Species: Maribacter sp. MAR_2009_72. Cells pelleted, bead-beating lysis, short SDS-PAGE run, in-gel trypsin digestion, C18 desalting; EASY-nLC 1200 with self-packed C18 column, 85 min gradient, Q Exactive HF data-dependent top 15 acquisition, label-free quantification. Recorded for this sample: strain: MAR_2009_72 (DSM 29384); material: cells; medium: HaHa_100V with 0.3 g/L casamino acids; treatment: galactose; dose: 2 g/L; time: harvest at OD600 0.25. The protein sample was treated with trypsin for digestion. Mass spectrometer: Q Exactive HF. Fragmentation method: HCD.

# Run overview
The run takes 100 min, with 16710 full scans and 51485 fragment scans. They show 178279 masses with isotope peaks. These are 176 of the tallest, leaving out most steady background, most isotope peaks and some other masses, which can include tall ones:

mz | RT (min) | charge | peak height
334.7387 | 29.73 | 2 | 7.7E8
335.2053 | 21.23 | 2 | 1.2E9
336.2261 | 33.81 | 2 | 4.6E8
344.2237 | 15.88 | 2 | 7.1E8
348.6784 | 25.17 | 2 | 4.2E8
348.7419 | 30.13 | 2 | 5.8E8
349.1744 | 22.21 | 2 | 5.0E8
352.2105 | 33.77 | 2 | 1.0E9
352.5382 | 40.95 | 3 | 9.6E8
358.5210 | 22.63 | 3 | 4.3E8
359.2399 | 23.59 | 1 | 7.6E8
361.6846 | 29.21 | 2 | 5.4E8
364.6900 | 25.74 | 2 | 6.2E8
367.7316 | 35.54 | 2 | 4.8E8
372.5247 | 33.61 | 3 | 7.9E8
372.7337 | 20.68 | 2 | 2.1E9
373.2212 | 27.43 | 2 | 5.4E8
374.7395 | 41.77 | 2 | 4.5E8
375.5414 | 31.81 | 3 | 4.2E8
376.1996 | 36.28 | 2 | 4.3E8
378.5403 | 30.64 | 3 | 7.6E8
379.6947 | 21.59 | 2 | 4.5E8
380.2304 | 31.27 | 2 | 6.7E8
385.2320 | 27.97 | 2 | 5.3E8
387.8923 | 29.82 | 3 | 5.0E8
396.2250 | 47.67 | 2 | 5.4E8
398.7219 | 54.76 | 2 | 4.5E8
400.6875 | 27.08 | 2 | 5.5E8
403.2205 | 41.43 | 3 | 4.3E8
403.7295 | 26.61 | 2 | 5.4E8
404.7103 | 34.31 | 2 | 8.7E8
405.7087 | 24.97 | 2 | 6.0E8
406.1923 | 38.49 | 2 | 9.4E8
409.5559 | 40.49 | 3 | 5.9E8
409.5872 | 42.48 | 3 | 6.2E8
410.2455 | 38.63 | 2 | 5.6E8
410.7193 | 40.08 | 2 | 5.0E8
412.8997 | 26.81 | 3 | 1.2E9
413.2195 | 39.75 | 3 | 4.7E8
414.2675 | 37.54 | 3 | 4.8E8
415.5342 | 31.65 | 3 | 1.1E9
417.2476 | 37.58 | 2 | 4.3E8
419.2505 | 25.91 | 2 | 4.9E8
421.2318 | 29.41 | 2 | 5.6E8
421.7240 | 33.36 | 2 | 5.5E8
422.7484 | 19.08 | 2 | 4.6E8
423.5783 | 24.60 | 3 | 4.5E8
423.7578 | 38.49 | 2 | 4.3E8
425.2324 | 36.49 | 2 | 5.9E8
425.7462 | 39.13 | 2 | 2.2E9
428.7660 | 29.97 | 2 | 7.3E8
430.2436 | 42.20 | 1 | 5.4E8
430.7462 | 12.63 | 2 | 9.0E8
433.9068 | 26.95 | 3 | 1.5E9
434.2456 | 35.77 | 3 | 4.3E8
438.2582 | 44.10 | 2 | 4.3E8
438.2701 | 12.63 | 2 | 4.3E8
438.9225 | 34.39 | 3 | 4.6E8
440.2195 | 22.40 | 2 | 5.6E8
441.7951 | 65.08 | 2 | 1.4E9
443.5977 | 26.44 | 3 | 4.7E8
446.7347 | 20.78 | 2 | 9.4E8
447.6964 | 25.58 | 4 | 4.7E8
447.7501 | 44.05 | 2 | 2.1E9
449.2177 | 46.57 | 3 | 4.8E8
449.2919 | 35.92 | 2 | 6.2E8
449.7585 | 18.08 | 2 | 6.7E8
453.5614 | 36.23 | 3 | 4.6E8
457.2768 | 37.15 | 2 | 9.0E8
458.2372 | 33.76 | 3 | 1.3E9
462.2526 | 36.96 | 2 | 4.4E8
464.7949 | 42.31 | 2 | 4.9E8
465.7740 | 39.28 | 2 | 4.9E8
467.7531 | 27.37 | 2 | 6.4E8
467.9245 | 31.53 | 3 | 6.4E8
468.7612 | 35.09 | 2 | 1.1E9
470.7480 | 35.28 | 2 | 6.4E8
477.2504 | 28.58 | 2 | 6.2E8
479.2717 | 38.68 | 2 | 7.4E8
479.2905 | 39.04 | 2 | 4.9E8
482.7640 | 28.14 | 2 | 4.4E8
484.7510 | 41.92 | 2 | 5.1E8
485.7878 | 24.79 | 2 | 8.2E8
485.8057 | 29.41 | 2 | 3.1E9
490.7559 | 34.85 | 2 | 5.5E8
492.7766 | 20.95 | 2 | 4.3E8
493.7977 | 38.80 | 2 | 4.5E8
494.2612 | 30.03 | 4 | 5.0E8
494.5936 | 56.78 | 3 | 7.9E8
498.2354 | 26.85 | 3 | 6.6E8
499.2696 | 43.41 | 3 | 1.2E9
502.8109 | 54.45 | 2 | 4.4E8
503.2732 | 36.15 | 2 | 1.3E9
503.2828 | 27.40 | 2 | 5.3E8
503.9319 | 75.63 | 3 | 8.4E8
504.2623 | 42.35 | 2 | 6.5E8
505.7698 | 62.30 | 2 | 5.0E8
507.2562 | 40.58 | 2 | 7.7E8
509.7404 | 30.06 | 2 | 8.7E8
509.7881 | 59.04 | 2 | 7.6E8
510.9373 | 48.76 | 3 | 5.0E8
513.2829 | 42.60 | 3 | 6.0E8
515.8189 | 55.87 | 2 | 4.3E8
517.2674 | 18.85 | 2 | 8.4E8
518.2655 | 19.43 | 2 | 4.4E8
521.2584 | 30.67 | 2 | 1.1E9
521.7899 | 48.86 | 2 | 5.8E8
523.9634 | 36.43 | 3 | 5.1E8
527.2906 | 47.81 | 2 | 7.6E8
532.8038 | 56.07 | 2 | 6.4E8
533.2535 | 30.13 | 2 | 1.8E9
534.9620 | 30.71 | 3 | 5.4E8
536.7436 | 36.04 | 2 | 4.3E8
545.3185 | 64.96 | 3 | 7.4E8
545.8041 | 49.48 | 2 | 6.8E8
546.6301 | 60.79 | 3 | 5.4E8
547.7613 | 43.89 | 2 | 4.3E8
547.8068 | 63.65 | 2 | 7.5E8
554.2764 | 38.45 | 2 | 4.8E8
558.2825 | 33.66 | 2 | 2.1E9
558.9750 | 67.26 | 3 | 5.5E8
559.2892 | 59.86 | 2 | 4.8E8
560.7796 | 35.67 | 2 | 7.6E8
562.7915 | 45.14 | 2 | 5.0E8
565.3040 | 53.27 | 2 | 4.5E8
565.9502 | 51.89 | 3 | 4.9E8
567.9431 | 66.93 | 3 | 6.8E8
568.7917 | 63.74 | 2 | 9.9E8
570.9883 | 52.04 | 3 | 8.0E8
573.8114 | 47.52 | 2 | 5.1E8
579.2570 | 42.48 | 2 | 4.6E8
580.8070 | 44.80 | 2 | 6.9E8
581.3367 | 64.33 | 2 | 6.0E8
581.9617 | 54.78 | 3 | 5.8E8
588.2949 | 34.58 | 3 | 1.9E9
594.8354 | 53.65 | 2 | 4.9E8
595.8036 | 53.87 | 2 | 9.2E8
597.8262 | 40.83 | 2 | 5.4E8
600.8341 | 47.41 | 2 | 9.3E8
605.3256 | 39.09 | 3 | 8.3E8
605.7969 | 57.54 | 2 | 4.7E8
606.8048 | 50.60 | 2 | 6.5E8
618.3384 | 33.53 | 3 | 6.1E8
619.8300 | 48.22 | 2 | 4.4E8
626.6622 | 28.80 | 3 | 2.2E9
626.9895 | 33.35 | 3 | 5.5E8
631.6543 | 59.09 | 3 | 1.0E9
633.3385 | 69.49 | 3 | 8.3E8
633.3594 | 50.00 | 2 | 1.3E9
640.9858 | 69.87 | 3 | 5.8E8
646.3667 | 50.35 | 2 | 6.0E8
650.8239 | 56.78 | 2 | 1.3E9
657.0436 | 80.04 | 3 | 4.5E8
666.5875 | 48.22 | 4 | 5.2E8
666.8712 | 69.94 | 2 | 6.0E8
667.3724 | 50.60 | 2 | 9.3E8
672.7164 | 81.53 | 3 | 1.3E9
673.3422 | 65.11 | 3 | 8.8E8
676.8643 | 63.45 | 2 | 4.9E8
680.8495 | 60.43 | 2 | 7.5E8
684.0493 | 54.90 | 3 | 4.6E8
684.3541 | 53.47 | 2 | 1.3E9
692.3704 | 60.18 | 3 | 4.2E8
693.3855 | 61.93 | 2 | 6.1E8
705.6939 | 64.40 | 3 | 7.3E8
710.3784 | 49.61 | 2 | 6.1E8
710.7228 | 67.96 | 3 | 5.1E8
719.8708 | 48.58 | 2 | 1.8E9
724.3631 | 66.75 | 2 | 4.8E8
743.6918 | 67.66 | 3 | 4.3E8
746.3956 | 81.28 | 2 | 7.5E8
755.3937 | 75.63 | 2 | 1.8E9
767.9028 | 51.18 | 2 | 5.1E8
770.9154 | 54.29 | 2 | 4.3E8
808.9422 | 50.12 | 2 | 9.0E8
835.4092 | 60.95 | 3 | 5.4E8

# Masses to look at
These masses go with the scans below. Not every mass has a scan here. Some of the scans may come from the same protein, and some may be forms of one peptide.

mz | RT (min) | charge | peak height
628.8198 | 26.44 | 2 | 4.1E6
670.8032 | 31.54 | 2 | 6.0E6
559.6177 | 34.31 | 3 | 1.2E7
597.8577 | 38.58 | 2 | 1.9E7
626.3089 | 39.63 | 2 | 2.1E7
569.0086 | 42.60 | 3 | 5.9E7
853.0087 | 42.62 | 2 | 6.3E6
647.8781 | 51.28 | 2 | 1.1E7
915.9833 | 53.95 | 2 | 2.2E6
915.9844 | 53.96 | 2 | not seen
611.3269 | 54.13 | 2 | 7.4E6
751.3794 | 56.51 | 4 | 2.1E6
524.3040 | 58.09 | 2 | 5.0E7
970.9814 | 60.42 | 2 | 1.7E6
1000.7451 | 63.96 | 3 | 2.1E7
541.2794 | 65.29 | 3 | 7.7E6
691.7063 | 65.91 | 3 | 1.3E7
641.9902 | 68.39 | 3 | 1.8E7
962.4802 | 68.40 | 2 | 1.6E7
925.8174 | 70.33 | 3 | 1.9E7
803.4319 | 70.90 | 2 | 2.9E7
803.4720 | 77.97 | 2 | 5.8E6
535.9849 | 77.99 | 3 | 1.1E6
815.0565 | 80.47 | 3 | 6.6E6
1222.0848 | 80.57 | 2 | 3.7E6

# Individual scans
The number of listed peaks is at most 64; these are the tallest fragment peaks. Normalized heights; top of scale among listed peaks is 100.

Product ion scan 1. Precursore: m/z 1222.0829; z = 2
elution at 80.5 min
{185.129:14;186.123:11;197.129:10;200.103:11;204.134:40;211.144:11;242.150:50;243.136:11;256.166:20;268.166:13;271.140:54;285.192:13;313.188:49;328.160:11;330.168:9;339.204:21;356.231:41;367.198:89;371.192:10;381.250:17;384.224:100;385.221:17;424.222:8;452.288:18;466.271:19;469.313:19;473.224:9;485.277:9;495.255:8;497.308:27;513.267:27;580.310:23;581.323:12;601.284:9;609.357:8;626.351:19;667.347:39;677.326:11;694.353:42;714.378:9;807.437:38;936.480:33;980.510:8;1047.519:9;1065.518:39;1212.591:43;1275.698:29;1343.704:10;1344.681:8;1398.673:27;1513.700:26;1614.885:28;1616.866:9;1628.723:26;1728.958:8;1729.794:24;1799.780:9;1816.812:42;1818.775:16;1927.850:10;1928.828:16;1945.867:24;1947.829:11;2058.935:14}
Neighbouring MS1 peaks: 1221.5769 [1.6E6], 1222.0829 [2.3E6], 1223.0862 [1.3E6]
Matched peaks: b5 384.224; y3 367.198; b3 242.150; b4 313.188; y10 1212.591; y6 694.353; y15 1816.812; a5 356.231; y2 204.134; y9 1065.518; y7 807.437; y8 936.480; b6 497.308; y11 1398.673; y13 1628.723; y12 1513.700; y5 580.310; internal AIA 256.166; a6 469.313; b7 626.351; y4 466.271; y16-NH3 1928.828; y17 2058.935; internal AI 185.129; a4 285.192; internal LE 243.136; y2-H2O 186.123; y6-NH3 677.326; internal NNV 328.160; y16-H2O 1927.850; y15-NH3 1799.780; y9-H2O 1047.519; internal LES 330.168
Candidate sequences:
- GAIAALESTDDWFEELNNVYGK picked at isotope +1 [confident, 99%]

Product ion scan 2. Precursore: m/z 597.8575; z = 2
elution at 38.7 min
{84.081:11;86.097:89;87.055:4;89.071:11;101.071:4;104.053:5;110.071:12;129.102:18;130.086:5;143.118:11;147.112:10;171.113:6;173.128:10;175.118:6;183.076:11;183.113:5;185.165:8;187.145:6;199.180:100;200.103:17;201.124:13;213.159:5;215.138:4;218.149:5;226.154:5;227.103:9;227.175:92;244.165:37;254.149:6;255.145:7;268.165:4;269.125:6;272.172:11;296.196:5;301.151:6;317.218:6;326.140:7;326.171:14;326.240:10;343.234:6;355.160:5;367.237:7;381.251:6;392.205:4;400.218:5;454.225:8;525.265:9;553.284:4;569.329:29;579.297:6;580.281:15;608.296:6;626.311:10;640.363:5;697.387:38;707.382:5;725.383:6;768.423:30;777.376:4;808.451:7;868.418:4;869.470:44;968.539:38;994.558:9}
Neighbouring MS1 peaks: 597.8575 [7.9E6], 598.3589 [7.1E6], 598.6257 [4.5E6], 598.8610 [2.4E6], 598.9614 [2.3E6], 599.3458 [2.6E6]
Matched peaks: a2 199.180; b2 227.175; imm(L/I) 86.097; y9 869.470; y7 697.387; y10 968.539; y2 244.165; y8 768.423; y5 569.329; y1-H2O 129.102; internal AGA 200.103; internal PEV 326.171; internal VT 201.124; imm(K-NH3) 84.081; b3 326.240; y1 147.112; internal VT-CO 173.128; internal PE 227.103; internal IV-CO 185.165; y3 343.234; internal TAGA 301.151; internal VT-H2O 183.113; internal IV 213.159; y6 640.363; internal GAPE 355.160; y2-H2O 226.154; y1-NH3 130.086
Candidate sequences:
- IIVTAGAPEVPK [confident, 99%]
From: Protein-L-isoaspartate O-methyltransferase (pcm, A0A1H4T0G2, Maribacter dokdonensis)

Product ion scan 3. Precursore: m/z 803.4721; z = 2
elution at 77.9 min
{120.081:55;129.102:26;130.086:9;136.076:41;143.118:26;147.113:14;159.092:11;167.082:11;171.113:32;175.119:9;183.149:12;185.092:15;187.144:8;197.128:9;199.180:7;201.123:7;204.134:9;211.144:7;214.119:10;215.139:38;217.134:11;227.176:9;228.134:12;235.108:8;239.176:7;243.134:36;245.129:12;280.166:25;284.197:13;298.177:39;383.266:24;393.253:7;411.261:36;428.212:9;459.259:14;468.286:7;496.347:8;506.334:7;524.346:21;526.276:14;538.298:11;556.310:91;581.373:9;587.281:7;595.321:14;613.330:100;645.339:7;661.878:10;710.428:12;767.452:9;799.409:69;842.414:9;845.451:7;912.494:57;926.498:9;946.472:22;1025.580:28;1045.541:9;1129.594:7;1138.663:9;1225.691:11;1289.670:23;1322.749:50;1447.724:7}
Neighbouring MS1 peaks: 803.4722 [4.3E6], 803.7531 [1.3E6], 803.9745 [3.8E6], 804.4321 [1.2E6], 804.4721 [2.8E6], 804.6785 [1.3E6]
Matched peaks: y7 613.330; y6 556.310; y8 799.409; y9 912.494; y13 1322.749; internal IPS 298.177; internal IIPS 411.261; b2 171.113; y10 1025.580; y1-H2O 129.102; a2 143.118; internal IPS-H2O 280.166; internal PSLIL 524.346; internal PS 185.092; y1 147.113; y5 459.259; y7-H2O 595.321; b3 284.197; internal PSLILW 710.428; internal IP-CO 183.149; y12 1225.691; y6-H2O 538.298; imm(W) 159.092; internal PS-H2O 167.082; y13++ 661.878; y11 1138.663; y1-NH3 130.086; y2 204.134; internal II 227.176; internal IP 211.144; internal II-CO 199.180; b5 468.286; internal SL 201.123
Candidate sequences:
- GIIPSLILWGPPGTGK [confident, 99%]
From: Replication-associated recombination protein A (SAMN05192540_1875, A0A1H4N803, Maribacter dokdonensis)

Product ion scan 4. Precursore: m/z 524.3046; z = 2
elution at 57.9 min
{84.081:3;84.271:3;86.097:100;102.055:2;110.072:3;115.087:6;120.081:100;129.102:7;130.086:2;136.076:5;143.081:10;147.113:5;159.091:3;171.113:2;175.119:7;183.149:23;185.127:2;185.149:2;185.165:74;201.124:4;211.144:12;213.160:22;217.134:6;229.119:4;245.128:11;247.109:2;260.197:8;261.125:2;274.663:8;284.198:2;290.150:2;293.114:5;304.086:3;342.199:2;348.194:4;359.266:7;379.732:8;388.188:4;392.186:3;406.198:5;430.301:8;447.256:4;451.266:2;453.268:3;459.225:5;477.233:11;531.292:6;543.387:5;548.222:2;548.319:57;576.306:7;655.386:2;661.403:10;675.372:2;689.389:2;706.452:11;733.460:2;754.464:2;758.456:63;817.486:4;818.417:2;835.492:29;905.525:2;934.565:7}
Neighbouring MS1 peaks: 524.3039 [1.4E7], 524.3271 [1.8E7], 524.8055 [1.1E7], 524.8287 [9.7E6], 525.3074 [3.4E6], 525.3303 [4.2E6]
Matched peaks: imm(L/I) 86.097; imm(F) 120.081; y6 758.456; y4 548.319; internal PL-CO 183.149; internal PL 211.144; internal FP 245.128; b2 143.081; y5 661.403; y4++ 274.663; y6++ 379.732; y1 175.119; a2 115.087; y4-NH3 531.292; internal FP-CO 217.134; imm(Y) 136.076; y7++ 453.268; internal PY 261.125; y3 451.266; y7 905.525; b3 290.150
Candidate sequences:
- AAFPLPYIR [confident, 99%]
Further peaks fit a co-eluting peptide: IVEYLAVLK/2 at m/z 524.33, with y1 147.113; b2 213.160; y2 260.197; b3 342.199; y3 359.266; y4 430.301; y5 543.387; b6 689.389; y6 706.452; y7 835.492; y8 934.565

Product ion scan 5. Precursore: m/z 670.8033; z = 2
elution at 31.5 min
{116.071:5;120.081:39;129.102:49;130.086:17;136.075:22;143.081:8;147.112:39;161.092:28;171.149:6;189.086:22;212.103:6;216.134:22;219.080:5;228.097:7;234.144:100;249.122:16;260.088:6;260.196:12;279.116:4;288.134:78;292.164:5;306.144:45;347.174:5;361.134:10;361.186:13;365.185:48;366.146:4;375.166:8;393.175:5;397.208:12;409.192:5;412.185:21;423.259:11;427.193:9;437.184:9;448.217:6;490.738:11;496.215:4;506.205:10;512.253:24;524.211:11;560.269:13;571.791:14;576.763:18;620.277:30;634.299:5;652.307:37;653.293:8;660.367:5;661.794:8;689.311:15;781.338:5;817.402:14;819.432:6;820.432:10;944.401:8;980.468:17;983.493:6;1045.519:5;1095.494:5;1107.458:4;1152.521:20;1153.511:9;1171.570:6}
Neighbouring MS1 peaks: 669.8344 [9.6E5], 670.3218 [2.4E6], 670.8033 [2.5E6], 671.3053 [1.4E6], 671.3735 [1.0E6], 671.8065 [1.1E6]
Matched peaks: y2 234.144; y1-H2O 129.102; y1 147.112; y10++ 620.277; a2 161.092; imm(Y) 136.075; b2 189.086; y2-H2O 216.134; y9 1152.521; y9++ 576.763; y1-NH3 130.086; y7 980.468; y5 689.311; y6 817.402; y4 560.269; y3 397.208; y7++ 490.738; b4 361.134; b8 944.401; precursor-H2O++ 661.794; b3-H2O 228.097; internal SGD 260.088; internal YK 292.164; b7 781.338; y8 1095.494; b9 1107.458
Candidate sequences:
- TSGDYKEYYSK [confident, 99%]

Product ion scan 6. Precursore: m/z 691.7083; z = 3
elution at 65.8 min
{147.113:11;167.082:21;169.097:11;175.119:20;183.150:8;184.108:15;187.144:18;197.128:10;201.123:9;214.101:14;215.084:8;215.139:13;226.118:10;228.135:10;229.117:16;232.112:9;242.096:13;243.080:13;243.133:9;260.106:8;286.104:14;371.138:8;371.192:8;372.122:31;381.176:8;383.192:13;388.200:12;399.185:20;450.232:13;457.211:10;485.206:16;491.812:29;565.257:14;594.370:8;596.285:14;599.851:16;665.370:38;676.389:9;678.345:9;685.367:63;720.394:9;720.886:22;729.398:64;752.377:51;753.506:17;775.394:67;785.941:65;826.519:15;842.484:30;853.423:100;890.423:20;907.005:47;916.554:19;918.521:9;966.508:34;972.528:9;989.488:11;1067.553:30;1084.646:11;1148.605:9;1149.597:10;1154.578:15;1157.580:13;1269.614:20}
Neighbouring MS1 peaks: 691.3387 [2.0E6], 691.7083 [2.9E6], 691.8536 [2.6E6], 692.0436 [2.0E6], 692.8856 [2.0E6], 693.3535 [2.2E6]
Matched peaks: y14++ 785.941; y13++ 729.398; precursor-H2O+++ 685.367; y16++ 907.005; y12++ 665.370; b3-NH3 372.122; y15++ 842.484; y9++ 491.812; y13-NH3++ 720.886; y1 175.119; y11++ 599.851; b4-NH3 485.206; y8 826.519; b2-H2O 242.096; internal EL-CO 215.139; b2-NH3 243.080; y13-H2O++ 720.394; y17++ 972.528; a2 232.112; internal IS 201.123; internal EL 243.133; b3-H2O 371.138; b2 260.106
Candidate sequences:
- QMELLQMTDRPILAGISR picked at isotope +1 [confident, 99%]

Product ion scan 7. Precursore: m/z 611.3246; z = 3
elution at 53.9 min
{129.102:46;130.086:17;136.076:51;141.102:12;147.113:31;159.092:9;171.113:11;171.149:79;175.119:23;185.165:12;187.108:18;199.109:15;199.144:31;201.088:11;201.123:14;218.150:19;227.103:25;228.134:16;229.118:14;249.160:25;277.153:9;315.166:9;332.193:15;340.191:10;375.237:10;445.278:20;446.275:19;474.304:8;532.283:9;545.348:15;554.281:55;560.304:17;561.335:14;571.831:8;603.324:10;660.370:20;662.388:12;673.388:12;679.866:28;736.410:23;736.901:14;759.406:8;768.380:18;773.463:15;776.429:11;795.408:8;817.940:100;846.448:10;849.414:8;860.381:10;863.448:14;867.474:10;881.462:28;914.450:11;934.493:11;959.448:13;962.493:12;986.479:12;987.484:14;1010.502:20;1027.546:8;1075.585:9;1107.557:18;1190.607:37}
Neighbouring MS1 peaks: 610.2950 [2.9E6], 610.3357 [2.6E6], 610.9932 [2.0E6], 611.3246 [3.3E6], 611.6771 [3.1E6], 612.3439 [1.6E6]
Matched peaks: y1 175.119; b2 228.134; y5 561.335; y8 863.448; y6 662.388; y9 934.493; y7 776.429; y3 375.237; y8-NH3 846.448; y10++ 532.283; y4 474.304; y7-NH3 759.406
Candidate sequences:
- LNAGLDIAEASNTSVISR picked at isotope +1 [probable, 90%]

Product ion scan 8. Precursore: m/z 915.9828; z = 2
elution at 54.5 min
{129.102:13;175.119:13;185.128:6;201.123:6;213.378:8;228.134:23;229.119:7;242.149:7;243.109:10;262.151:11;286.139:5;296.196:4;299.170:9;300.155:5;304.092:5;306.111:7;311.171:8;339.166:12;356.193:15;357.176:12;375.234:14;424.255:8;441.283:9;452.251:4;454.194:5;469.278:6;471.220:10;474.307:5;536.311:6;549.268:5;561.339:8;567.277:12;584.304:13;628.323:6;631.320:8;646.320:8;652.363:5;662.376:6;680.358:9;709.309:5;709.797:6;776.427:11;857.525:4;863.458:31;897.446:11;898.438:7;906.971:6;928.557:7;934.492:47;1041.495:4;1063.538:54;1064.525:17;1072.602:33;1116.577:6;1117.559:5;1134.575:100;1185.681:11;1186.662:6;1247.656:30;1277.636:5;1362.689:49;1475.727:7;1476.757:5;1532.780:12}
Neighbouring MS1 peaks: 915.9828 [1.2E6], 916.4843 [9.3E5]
Matched peaks: y11 1134.575; y10 1063.538; y13 1362.689; y9 934.492; y8 863.458; y12 1247.656; b2 228.134; b4 356.193; y3 375.234; y1 175.119; b6 584.304; internal AGLD 357.176; b6-NH3 567.277; y15 1532.780; b4-NH3 339.166; y7 776.427; y2 262.151; internal NAG 243.109; b3 299.170; b7-NH3 680.358; a5 441.283; y5 561.339; internal AGL 242.149; internal LD 229.119; y11-H2O 1116.577; internal IA 185.128; internal IS 201.123; b5 469.278; y6 662.376; precursor-H2O++ 906.971; y11-NH3 1117.559; internal GLD 286.139; y4 474.307; internal DIA 300.155; b5-NH3 452.251
Candidate sequences:
- LNAGLDIAEASNTSVISR [confident, 98%]

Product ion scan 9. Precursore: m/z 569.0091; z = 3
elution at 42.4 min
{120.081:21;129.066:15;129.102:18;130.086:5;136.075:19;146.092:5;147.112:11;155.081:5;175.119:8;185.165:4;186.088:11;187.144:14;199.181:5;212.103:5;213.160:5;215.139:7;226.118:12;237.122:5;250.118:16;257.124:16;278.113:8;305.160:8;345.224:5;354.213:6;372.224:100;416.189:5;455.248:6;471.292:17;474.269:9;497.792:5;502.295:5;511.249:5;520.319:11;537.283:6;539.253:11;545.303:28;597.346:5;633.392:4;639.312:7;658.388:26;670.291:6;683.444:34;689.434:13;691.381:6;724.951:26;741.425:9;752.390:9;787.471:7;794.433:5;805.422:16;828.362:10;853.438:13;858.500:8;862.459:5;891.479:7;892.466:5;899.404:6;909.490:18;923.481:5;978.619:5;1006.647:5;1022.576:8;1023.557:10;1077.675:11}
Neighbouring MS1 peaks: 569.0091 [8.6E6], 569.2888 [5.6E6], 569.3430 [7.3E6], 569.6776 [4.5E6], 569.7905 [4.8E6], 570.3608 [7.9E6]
Matched peaks: y4 372.224; y7 683.444; y14++ 724.951; y1-H2O 129.102; b9 909.490; y5 471.292; b3 257.124; b2 129.066; internal TI-CO 187.144; y13++ 689.434; internal PGA 226.118; y1 147.112; internal GQ 186.088; b10 1022.576; b9-H2O 891.479; internal TI 215.139; b9++ 455.248; y4-H2O 354.213; internal PG 155.081; b6 597.346; internal LV 213.160; internal PN 212.103; y1-NH3 130.086; b9-NH3 892.466; internal LV-CO 185.165
Candidate sequences:
- AGQALRPNTILVVPGAK [confident, 99%]

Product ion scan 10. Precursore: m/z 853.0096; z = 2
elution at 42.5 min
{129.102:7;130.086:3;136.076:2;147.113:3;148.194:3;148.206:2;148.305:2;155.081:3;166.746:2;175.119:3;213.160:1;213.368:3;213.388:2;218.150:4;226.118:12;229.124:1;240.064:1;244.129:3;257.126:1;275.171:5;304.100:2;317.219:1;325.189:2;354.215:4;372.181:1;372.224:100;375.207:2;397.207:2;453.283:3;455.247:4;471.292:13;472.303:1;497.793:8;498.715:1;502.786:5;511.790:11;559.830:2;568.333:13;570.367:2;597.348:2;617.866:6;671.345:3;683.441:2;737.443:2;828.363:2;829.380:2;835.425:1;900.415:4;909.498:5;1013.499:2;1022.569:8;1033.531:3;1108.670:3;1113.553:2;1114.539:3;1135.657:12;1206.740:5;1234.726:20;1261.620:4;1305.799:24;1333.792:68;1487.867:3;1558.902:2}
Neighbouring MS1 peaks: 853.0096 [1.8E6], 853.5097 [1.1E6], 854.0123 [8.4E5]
Same neutral mass as scan 9, in a different charge state and at about the same time. Recurring here: scan 9's b6, b9, b9++, b10, y1, y4, y5 and y7.
Matched peaks: y4 372.224; b13 1333.792; a13 1305.799; b12 1234.726; b11++ 568.333; y5 471.292; b11 1135.657; internal PGA 226.118; b10++ 511.790; b10 1022.569; y1-H2O 129.102; b12++ 617.866; b10-H2O++ 502.786; y3 275.171; b9 909.498; y2 218.150; y4-H2O 354.215; b9++ 455.247; y1 147.113; internal PG 155.081; y11 1108.670; b15 1487.867; y1-NH3 130.086; b6 597.348; b16 1558.902; internal VPGA 325.189; y7 683.441; b3 257.126; internal LV 213.160
Candidate sequences:
- AGQALRPNTILVVPGAK [confident, 99%]

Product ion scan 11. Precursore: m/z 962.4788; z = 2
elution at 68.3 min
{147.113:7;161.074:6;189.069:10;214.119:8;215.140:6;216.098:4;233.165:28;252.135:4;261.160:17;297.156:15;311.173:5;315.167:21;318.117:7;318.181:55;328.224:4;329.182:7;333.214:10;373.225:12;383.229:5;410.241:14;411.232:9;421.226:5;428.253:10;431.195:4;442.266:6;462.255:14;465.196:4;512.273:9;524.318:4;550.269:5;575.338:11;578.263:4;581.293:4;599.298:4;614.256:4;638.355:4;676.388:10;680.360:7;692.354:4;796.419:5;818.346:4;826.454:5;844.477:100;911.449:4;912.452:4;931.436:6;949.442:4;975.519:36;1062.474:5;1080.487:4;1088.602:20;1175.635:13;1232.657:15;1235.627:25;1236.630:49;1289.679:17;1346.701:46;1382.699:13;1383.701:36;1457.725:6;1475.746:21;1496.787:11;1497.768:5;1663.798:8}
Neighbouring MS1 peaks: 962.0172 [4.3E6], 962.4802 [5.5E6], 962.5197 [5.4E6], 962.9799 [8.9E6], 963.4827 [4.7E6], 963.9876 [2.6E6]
Matched peaks: y8 844.477; b3 318.181; y14 1346.701; y9 975.519; a2 233.165; y15 1475.746; internal GGSL 315.167; y10 1088.602; y13 1289.679; b2 261.160; y12 1232.657; y4 462.255; y11 1175.635; y5 575.338; y3 333.214; y6 676.388; internal GM 189.069; internal PATIE 512.273; y17 1663.798; y1 147.113; internal GM-CO 161.074; b10-H2O 931.436; y15-H2O 1457.725; internal TI 215.140; internal PATI 383.229; a5 550.269; b11-H2O 1062.474; b9-H2O 818.346; b5 578.263; internal LGME 431.195; b10 949.442; b11 1080.487
Candidate sequences:
- FLGMEGGGSLMPATIESVK [confident, 99%]

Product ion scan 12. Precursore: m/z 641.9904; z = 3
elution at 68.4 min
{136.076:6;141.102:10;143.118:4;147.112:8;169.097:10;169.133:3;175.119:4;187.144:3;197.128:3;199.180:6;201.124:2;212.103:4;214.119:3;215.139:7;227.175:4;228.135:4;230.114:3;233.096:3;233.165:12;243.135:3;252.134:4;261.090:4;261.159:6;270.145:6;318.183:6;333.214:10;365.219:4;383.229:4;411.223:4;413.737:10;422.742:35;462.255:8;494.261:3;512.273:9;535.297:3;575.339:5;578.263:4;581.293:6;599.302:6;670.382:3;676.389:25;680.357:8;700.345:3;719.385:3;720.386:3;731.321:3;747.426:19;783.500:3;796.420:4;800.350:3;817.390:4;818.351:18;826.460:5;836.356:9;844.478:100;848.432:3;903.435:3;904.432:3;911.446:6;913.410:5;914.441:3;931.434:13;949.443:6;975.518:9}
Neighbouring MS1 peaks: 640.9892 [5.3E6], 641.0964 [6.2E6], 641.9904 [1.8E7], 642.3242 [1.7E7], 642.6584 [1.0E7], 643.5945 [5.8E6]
Same neutral mass as scan 11, at another charge and at about the same time. The peaks in common include scan 11's b10, y1, y3, y4, y5, y6, y8 and y9.
Matched peaks: y8 844.478; y8++ 422.742; y6 676.389; y7 747.426; b9-H2O 818.351; b10-H2O 931.434; a2 233.165; internal PA 169.097; y3 333.214; y8-H2O++ 413.737; internal PA-CO 141.102; y9 975.518; internal PATIE 512.273; b9 836.356; y1 147.112; y4 462.255; internal TI 215.139; b10 949.443; b2 261.159; b3 318.183; internal PAT 270.145; internal PATIES 599.302; y5 575.339; y8-H2O 826.460; internal PAT-H2O 252.134; b5 578.263; internal PATI 383.229; internal ME 261.090; internal TI-H2O 197.128; internal ME-CO 233.096; b8-H2O 731.321; internal TI-CO 187.144; internal IE 243.135; internal SL 201.124
Candidate sequences:
- FLGMEGGGSLMPATIESVK [confident, 99%]

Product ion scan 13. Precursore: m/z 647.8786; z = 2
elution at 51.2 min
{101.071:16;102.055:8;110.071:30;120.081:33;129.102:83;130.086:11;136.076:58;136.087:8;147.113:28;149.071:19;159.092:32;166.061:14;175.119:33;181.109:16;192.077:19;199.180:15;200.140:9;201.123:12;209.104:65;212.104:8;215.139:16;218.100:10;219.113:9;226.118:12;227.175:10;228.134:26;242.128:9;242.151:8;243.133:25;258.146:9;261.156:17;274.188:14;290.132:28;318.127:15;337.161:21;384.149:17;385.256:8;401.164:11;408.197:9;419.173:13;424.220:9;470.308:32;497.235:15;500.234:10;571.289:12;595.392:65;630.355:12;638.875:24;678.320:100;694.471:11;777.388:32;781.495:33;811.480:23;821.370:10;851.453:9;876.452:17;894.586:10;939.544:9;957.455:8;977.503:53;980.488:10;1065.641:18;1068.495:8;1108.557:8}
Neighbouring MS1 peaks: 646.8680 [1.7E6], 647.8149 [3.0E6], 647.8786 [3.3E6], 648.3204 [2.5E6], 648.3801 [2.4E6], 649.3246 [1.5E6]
Matched peaks: y5 595.392; y1 175.119; y7 781.495; precursor-H2O++ 638.875; y10 1065.641; b4-NH3 384.149; a1 101.071; b5-NH3 497.235; b2-H2O 212.104; y3 385.256
Candidate sequences:
- QTGNLSVPLPLR [probable, 95%]
From: Replication-associated recombination protein A (SAMN05192540_1875, A0A1H4N803, Maribacter dokdonensis)
Further peaks fit a co-eluting peptide: WMTVVPGGYER/2 at m/z 647.82, with b2 318.127; b3 419.173; y6 678.320; y7 777.388; y8 876.452; y9 977.503

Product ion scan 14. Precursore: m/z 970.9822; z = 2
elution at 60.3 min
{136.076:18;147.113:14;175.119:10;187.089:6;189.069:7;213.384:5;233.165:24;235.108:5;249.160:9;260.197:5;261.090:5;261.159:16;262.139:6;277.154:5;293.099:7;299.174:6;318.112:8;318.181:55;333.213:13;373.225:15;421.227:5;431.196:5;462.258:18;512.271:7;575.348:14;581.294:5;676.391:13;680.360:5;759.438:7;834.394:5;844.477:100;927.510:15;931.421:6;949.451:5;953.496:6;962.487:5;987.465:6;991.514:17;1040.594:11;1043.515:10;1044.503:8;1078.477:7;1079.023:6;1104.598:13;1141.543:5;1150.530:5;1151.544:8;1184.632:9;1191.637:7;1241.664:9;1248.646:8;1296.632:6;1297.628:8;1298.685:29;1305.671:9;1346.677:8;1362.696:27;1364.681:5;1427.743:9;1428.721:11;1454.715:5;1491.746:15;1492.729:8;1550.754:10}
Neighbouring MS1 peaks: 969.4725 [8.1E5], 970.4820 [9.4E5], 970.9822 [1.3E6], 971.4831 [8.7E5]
Matched peaks: y8 844.477; b3 318.181; y14 1362.696; a2 233.165; y4 462.258; y9 991.514; b2 261.159; y15 1491.746; y9-CH4SO 927.510; y1 147.113; y5 575.348; y6 676.391; y3 333.213; y10 1104.598; y10-CH4SO 1040.594; y15-CH4SO 1427.743; y13 1305.671; y12 1248.646; internal GME 318.112; internal PATIE 512.271; internal GM 189.069; y11 1191.637; b11-H2O 1078.477; b10-H2O 931.421; internal LGME 431.196; internal ME 261.090; b10 949.451
Candidate sequences:
- FLGMEGGGSLM[Oxidation]PATIESVK picked at isotope +1 [confident, 99%]

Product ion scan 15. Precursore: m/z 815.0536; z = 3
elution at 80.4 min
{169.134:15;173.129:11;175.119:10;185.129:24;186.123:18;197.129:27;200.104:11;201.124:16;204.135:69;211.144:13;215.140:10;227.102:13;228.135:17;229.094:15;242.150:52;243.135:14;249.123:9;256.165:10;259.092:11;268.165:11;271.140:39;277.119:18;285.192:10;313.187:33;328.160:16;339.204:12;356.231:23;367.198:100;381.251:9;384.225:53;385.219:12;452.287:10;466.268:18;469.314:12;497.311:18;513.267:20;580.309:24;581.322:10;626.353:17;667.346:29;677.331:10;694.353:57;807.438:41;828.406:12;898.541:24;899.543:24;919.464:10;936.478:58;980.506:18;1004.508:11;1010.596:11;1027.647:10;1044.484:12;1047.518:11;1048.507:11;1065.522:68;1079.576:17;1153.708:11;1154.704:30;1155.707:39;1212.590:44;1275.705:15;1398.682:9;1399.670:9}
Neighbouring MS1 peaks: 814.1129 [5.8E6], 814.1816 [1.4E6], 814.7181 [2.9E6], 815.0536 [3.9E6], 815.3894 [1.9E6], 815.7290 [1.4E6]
Matched peaks: y3 367.198; y2 204.135; y9 1065.522; y8 936.478; y6 694.353; b5 384.225; b3 242.150; y10 1212.590; y7 807.438; b4 313.187; y5 580.309; internal AI 185.129; a5 356.231; internal FE 277.119; y2-H2O 186.123; b6 497.311; y4 466.268; internal LN 228.135; b7 626.353; internal NNV 328.160; internal NN 229.094; internal LE 243.135; a6 469.314; b11 1044.484; internal EE 259.092; y9-H2O 1047.518; internal LE-CO 215.140; a4 285.192; y6-NH3 677.331; internal AIA 256.165; internal FE-CO 249.123; y11 1398.682
Candidate sequences:
- GAIAALESTDDWFEELNNVYGK picked at isotope +1 [confident, 99%]

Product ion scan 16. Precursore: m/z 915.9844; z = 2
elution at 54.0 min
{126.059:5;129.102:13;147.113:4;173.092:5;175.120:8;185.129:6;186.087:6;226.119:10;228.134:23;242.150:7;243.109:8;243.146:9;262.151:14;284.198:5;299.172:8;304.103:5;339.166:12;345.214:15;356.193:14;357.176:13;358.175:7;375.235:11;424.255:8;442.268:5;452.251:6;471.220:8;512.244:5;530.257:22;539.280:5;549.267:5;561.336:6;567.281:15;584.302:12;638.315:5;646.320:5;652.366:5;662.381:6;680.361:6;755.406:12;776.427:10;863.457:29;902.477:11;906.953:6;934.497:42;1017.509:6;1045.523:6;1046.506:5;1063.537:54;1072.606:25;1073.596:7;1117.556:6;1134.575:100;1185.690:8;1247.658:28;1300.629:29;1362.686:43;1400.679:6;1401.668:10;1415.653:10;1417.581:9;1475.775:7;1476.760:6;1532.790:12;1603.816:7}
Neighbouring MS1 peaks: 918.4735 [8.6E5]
Same precursor as scan 8. Recurring here: scan 8's y7, y8, y9, y10, y11, y12, y13 and y15.
Matched peaks: y11 1134.575; y10 1063.537; y13 1362.686; y9 934.497; y8 863.457; y12 1247.658; b2 228.134; b6-NH3 567.281; b4 356.193; y2 262.151; internal AGLD 357.176; b6 584.302; b4-NH3 339.166; y15 1532.790; y3 375.235; y7 776.427; b3 299.172; internal NAG 243.109; y1 175.120; y16 1603.816; y14 1475.775; internal AGL 242.150; b5-NH3 452.251; internal IA 185.129; b7-NH3 680.361; y5 561.336; internal NA 186.087; y6 662.381; y11-NH3 1117.556; y10-H2O 1045.523; y10-NH3 1046.506
Candidate sequences:
- LNAGLDIAEASNTSVISR [confident, 98%]

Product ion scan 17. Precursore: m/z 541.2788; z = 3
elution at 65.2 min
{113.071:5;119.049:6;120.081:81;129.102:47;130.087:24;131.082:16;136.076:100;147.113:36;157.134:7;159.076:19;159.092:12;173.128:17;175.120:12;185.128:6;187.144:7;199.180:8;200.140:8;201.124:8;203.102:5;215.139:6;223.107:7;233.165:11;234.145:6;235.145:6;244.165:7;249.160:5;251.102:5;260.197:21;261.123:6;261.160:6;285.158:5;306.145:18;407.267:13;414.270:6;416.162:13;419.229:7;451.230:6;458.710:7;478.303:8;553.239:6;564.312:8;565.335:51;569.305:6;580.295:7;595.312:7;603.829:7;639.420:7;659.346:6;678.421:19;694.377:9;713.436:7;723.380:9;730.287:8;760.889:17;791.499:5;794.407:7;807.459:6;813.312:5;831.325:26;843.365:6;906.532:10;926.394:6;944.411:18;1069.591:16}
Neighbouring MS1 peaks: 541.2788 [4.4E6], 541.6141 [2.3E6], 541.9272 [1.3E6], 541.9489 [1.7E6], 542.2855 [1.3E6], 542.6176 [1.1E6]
Matched peaks: imm(Y) 136.076; imm(F) 120.081; y5 565.335; y1-H2O 129.102; y1 147.113; b7 831.325; y1-NH3 130.087; y2 260.197; y6 678.421; b2 159.076; b8 944.411; internal SAF 306.145; internal IS-CO 173.128; y13++ 760.889; y9 1069.591; a2 131.082; y3 407.267; b7++ 416.162; internal FI-CO 233.165; y8 906.532; y12-H2O++ 723.380; internal IS 201.124; y4 478.303; y10++ 603.829; internal ISAF 419.229; y10-NH3++ 595.312; b8-H2O 926.394; y11-NH3++ 659.346; internal FI 261.160; b5 553.239; b7-H2O 813.312; y7 791.499
Candidate sequences:
- TGEQHYDIISAFIK [confident, 99%]
From: a variant or close relative of Replication-associated recombination protein A (SAMN05192540_1875, A0A1H4N803, Maribacter dokdonensis)

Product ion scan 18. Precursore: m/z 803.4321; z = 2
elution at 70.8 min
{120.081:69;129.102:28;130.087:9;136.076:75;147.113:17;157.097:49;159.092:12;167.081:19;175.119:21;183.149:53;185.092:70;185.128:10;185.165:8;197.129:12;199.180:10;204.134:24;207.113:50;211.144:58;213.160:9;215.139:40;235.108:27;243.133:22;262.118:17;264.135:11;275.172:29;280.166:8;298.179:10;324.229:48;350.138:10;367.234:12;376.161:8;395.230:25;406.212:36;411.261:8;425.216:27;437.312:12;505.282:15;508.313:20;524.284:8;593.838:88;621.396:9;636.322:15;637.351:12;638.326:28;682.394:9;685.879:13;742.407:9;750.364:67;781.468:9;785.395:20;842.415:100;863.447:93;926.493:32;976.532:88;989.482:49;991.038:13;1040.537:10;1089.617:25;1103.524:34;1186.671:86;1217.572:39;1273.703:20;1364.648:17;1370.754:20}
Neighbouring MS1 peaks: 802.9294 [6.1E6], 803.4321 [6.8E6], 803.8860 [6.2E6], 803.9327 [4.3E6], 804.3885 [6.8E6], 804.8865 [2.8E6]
Matched peaks: y8 863.447; y9 976.532; y11++ 593.838; y11 1186.671; imm(Y) 136.076; internal PS 185.092; y7 750.364; internal PL 211.144; internal PL-CO 183.149; a2 207.113; internal PS-CO 157.097; internal PLL 324.229; y4 406.212; y3 275.172; y1-H2O 129.102; b2 235.108; internal PSPL 395.230; y10 1089.617; y2 204.134; y13 1370.754; y12 1273.703; internal PSPLL 508.313; internal PS-H2O 167.081; y1 147.113; y6 636.322; y5 505.282; y13++ 685.879; y12++ 637.351; internal PLLI 437.312; internal SPL 298.179; y1-NH3 130.087; b7 742.407; internal PLLINM 682.394; internal PSPLLI 621.396; internal SPL-H2O 280.166; internal SPLL 411.261
Candidate sequences:
- YAPSPLLINMVMAGK picked at isotope +1 [confident, 99%]
From: 3-hydroxybutyryl-CoA dehydrogenase (SAMN05192545_1173, A0ABY0UAQ8, Maribacter dokdonensis)

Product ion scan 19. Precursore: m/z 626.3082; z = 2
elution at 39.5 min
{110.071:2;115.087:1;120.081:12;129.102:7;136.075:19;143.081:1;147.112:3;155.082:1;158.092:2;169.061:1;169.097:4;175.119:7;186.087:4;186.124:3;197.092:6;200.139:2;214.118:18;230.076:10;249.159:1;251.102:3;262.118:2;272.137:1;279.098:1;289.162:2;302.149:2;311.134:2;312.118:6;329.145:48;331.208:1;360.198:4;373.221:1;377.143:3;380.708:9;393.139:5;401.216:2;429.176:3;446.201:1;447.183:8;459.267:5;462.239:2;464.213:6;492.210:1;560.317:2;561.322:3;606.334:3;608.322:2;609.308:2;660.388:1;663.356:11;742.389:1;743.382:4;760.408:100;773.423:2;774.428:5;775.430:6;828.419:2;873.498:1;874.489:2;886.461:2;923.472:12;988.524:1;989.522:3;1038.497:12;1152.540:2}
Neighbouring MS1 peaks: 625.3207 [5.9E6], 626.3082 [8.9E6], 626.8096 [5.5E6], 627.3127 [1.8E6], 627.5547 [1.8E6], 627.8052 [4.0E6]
Matched peaks: y7 760.408; b3 329.145; imm(Y) 136.075; b2 214.118; imm(F) 120.081; y8 923.472; y9 1038.497; y6 663.356; internal ND 230.076; y7++ 380.708; y1 175.119; b2-NH3 197.092; a4 464.213; b3-NH3 312.118; internal NDY 393.139; y4 459.267; y3 360.198; y7-NH3 743.382; internal AN 186.087; internal DY-CO 251.102; y5 606.334; a2 186.124; y10 1152.540; b3-H2O 311.134; internal PGF 302.149; y2 289.162; y8++ 462.239; y1-NH3 158.092; internal PGFV 401.216; internal DY 279.098; internal PG 155.082; b4 492.210; y2-NH3 272.137
Candidate sequences:
- VNDYPGFVANR [confident, 99%]
From: 3-hydroxybutyryl-CoA dehydrogenase (SAMN05192545_1173, A0ABY0UAQ8, Maribacter dokdonensis)

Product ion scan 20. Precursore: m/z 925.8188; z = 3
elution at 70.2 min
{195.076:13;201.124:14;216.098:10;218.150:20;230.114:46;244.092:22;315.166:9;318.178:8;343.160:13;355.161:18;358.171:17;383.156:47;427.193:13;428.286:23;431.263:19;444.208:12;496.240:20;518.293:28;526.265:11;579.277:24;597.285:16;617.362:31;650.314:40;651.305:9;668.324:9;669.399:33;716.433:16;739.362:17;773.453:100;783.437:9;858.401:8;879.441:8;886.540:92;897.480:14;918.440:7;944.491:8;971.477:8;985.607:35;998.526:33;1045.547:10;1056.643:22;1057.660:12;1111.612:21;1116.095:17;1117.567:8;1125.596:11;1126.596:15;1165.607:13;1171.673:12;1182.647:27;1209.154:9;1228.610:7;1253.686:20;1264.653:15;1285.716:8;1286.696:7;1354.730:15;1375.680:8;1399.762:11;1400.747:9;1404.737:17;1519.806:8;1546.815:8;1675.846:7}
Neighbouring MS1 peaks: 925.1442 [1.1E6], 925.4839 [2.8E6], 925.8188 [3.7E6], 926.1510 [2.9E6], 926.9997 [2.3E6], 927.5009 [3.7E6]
Matched peaks: y8 773.453; y9 886.540; b2 230.114; y10 985.607; y6 617.362; y5 518.293; y11 1056.643; internal DQ 244.092; y2 218.150; y4 431.263; b3 358.171; y21++ 1116.095; y7 716.433; y24-NH3++ 1264.653; y2-NH3 201.124; internal VDQ 343.160; y22++ 1165.607; b4-H2O 427.193; y12 1171.673; b5-H2O 526.265; y14 1399.762; internal QS 216.098; y23++ 1209.154; internal QSV 315.166; b12 1375.680; y15 1546.815; b8 858.401; y13 1285.716; b9 971.477; y16 1675.846; b11 1228.610
Candidate sequences:
- TQQSVDQALKEFNNDAVLGVVSNVAK picked at isotope +1 [confident, 99%]

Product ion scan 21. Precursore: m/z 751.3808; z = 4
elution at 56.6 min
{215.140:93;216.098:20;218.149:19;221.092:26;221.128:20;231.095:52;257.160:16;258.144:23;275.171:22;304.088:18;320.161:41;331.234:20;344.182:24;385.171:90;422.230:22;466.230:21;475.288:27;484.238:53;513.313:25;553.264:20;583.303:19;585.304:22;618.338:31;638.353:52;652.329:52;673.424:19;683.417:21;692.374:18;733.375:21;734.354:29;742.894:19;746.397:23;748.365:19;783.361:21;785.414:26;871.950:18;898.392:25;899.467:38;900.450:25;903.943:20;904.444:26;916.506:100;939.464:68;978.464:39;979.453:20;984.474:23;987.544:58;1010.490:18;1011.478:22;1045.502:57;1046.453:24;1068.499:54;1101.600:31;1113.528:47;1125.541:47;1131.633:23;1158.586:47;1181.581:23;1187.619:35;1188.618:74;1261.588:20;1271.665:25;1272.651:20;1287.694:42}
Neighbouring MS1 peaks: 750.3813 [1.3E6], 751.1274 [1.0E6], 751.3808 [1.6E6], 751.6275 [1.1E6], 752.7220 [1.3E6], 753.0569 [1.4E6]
Matched peaks: no ion series assigned
Candidate sequences: unknown

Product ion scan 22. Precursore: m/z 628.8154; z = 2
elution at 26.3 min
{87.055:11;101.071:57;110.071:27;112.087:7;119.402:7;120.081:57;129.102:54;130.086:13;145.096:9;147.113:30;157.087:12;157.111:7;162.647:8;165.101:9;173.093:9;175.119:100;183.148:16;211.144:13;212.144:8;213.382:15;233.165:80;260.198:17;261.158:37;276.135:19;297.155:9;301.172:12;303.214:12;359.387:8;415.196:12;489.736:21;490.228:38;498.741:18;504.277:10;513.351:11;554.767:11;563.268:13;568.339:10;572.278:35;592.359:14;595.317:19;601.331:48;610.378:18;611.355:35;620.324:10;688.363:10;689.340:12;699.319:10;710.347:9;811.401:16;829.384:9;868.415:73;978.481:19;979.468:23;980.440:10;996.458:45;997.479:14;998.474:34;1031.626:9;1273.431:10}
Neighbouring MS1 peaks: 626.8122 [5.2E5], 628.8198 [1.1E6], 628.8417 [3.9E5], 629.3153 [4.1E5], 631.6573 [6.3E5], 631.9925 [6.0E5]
Matched peaks: y1 175.119; a2 233.165; y7 868.415; imm(Q) 101.071; imm(F) 120.081; y8 996.458; y8-NH3++ 490.228; b2 261.158; y9++ 572.278; y8-H2O++ 489.736; internal FQ 276.135; y4 595.317; y8++ 498.741; y6 811.401; y9-H2O++ 563.268; y2 303.214; y5 710.347; imm(R-NH3) 112.087
Candidate sequences:
- IFQGTDYEKR [confident, 99%]

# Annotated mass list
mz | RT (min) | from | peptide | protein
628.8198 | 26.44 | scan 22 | IFQGTDYEKR | -
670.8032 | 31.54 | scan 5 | TSGDYKEYYSK | -
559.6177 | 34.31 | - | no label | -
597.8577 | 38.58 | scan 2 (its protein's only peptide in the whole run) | IIVTAGAPEVPK | pcm (rests on one peptide)
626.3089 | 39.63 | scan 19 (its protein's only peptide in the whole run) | VNDYPGFVANR | 3-hydroxybutyryl-CoA dehydrogenase (A0ABY0UAQ8) (rests on one peptide)
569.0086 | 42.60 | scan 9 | AGQALRPNTILVVPGAK | -
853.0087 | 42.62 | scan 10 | AGQALRPNTILVVPGAK | -
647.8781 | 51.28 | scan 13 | QTGNLSVPLPLR | Replication-associated recombination protein A (A0A1H4N803)
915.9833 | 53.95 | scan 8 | LNAGLDIAEASNTSVISR | -
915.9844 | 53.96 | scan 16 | LNAGLDIAEASNTSVISR | -
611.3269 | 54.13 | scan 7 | LNAGLDIAEASNTSVISR picked at isotope +1 | -
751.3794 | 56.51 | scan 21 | no label | -
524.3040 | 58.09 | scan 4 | AAFPLPYIR | -
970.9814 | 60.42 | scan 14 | FLGMEGGGSLM[Oxidation]PATIESVK picked at isotope +1 | -
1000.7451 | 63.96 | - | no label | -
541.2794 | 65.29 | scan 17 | TGEQHYDIISAFIK | a variant or close relative of Replication-associated recombination protein A (A0A1H4N803)
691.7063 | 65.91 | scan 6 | QMELLQMTDRPILAGISR picked at isotope +1 | -
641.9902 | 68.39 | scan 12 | FLGMEGGGSLMPATIESVK | -
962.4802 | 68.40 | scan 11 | FLGMEGGGSLMPATIESVK | -
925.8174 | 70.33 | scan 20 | TQQSVDQALKEFNNDAVLGVVSNVAK picked at isotope +1 | -
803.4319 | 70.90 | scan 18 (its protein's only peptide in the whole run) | YAPSPLLINMVMAGK picked at isotope +1 | 3-hydroxybutyryl-CoA dehydrogenase (A0ABY0UAQ8) (rests on one peptide)
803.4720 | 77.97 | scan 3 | GIIPSLILWGPPGTGK | Replication-associated recombination protein A (A0A1H4N803)
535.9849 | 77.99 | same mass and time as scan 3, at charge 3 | GIIPSLILWGPPGTGK | Replication-associated recombination protein A (A0A1H4N803)
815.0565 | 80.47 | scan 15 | GAIAALESTDDWFEELNNVYGK picked at isotope +1 | -
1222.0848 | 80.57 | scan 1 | GAIAALESTDDWFEELNNVYGK picked at isotope +1 | -

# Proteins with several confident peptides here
- Scans 3, 13 and 17: 3 peptides of Replication-associated recombination protein A (SAMN05192540_1875, A0A1H4N803, Maribacter dokdonensis) or of its close relatives.
- Scans 18 and 19: 2 peptides of 3-hydroxybutyryl-CoA dehydrogenase (SAMN05192545_1173, A0ABY0UAQ8, Maribacter dokdonensis). These scans cover residues 180-190 and 255-269 of its 296 residues.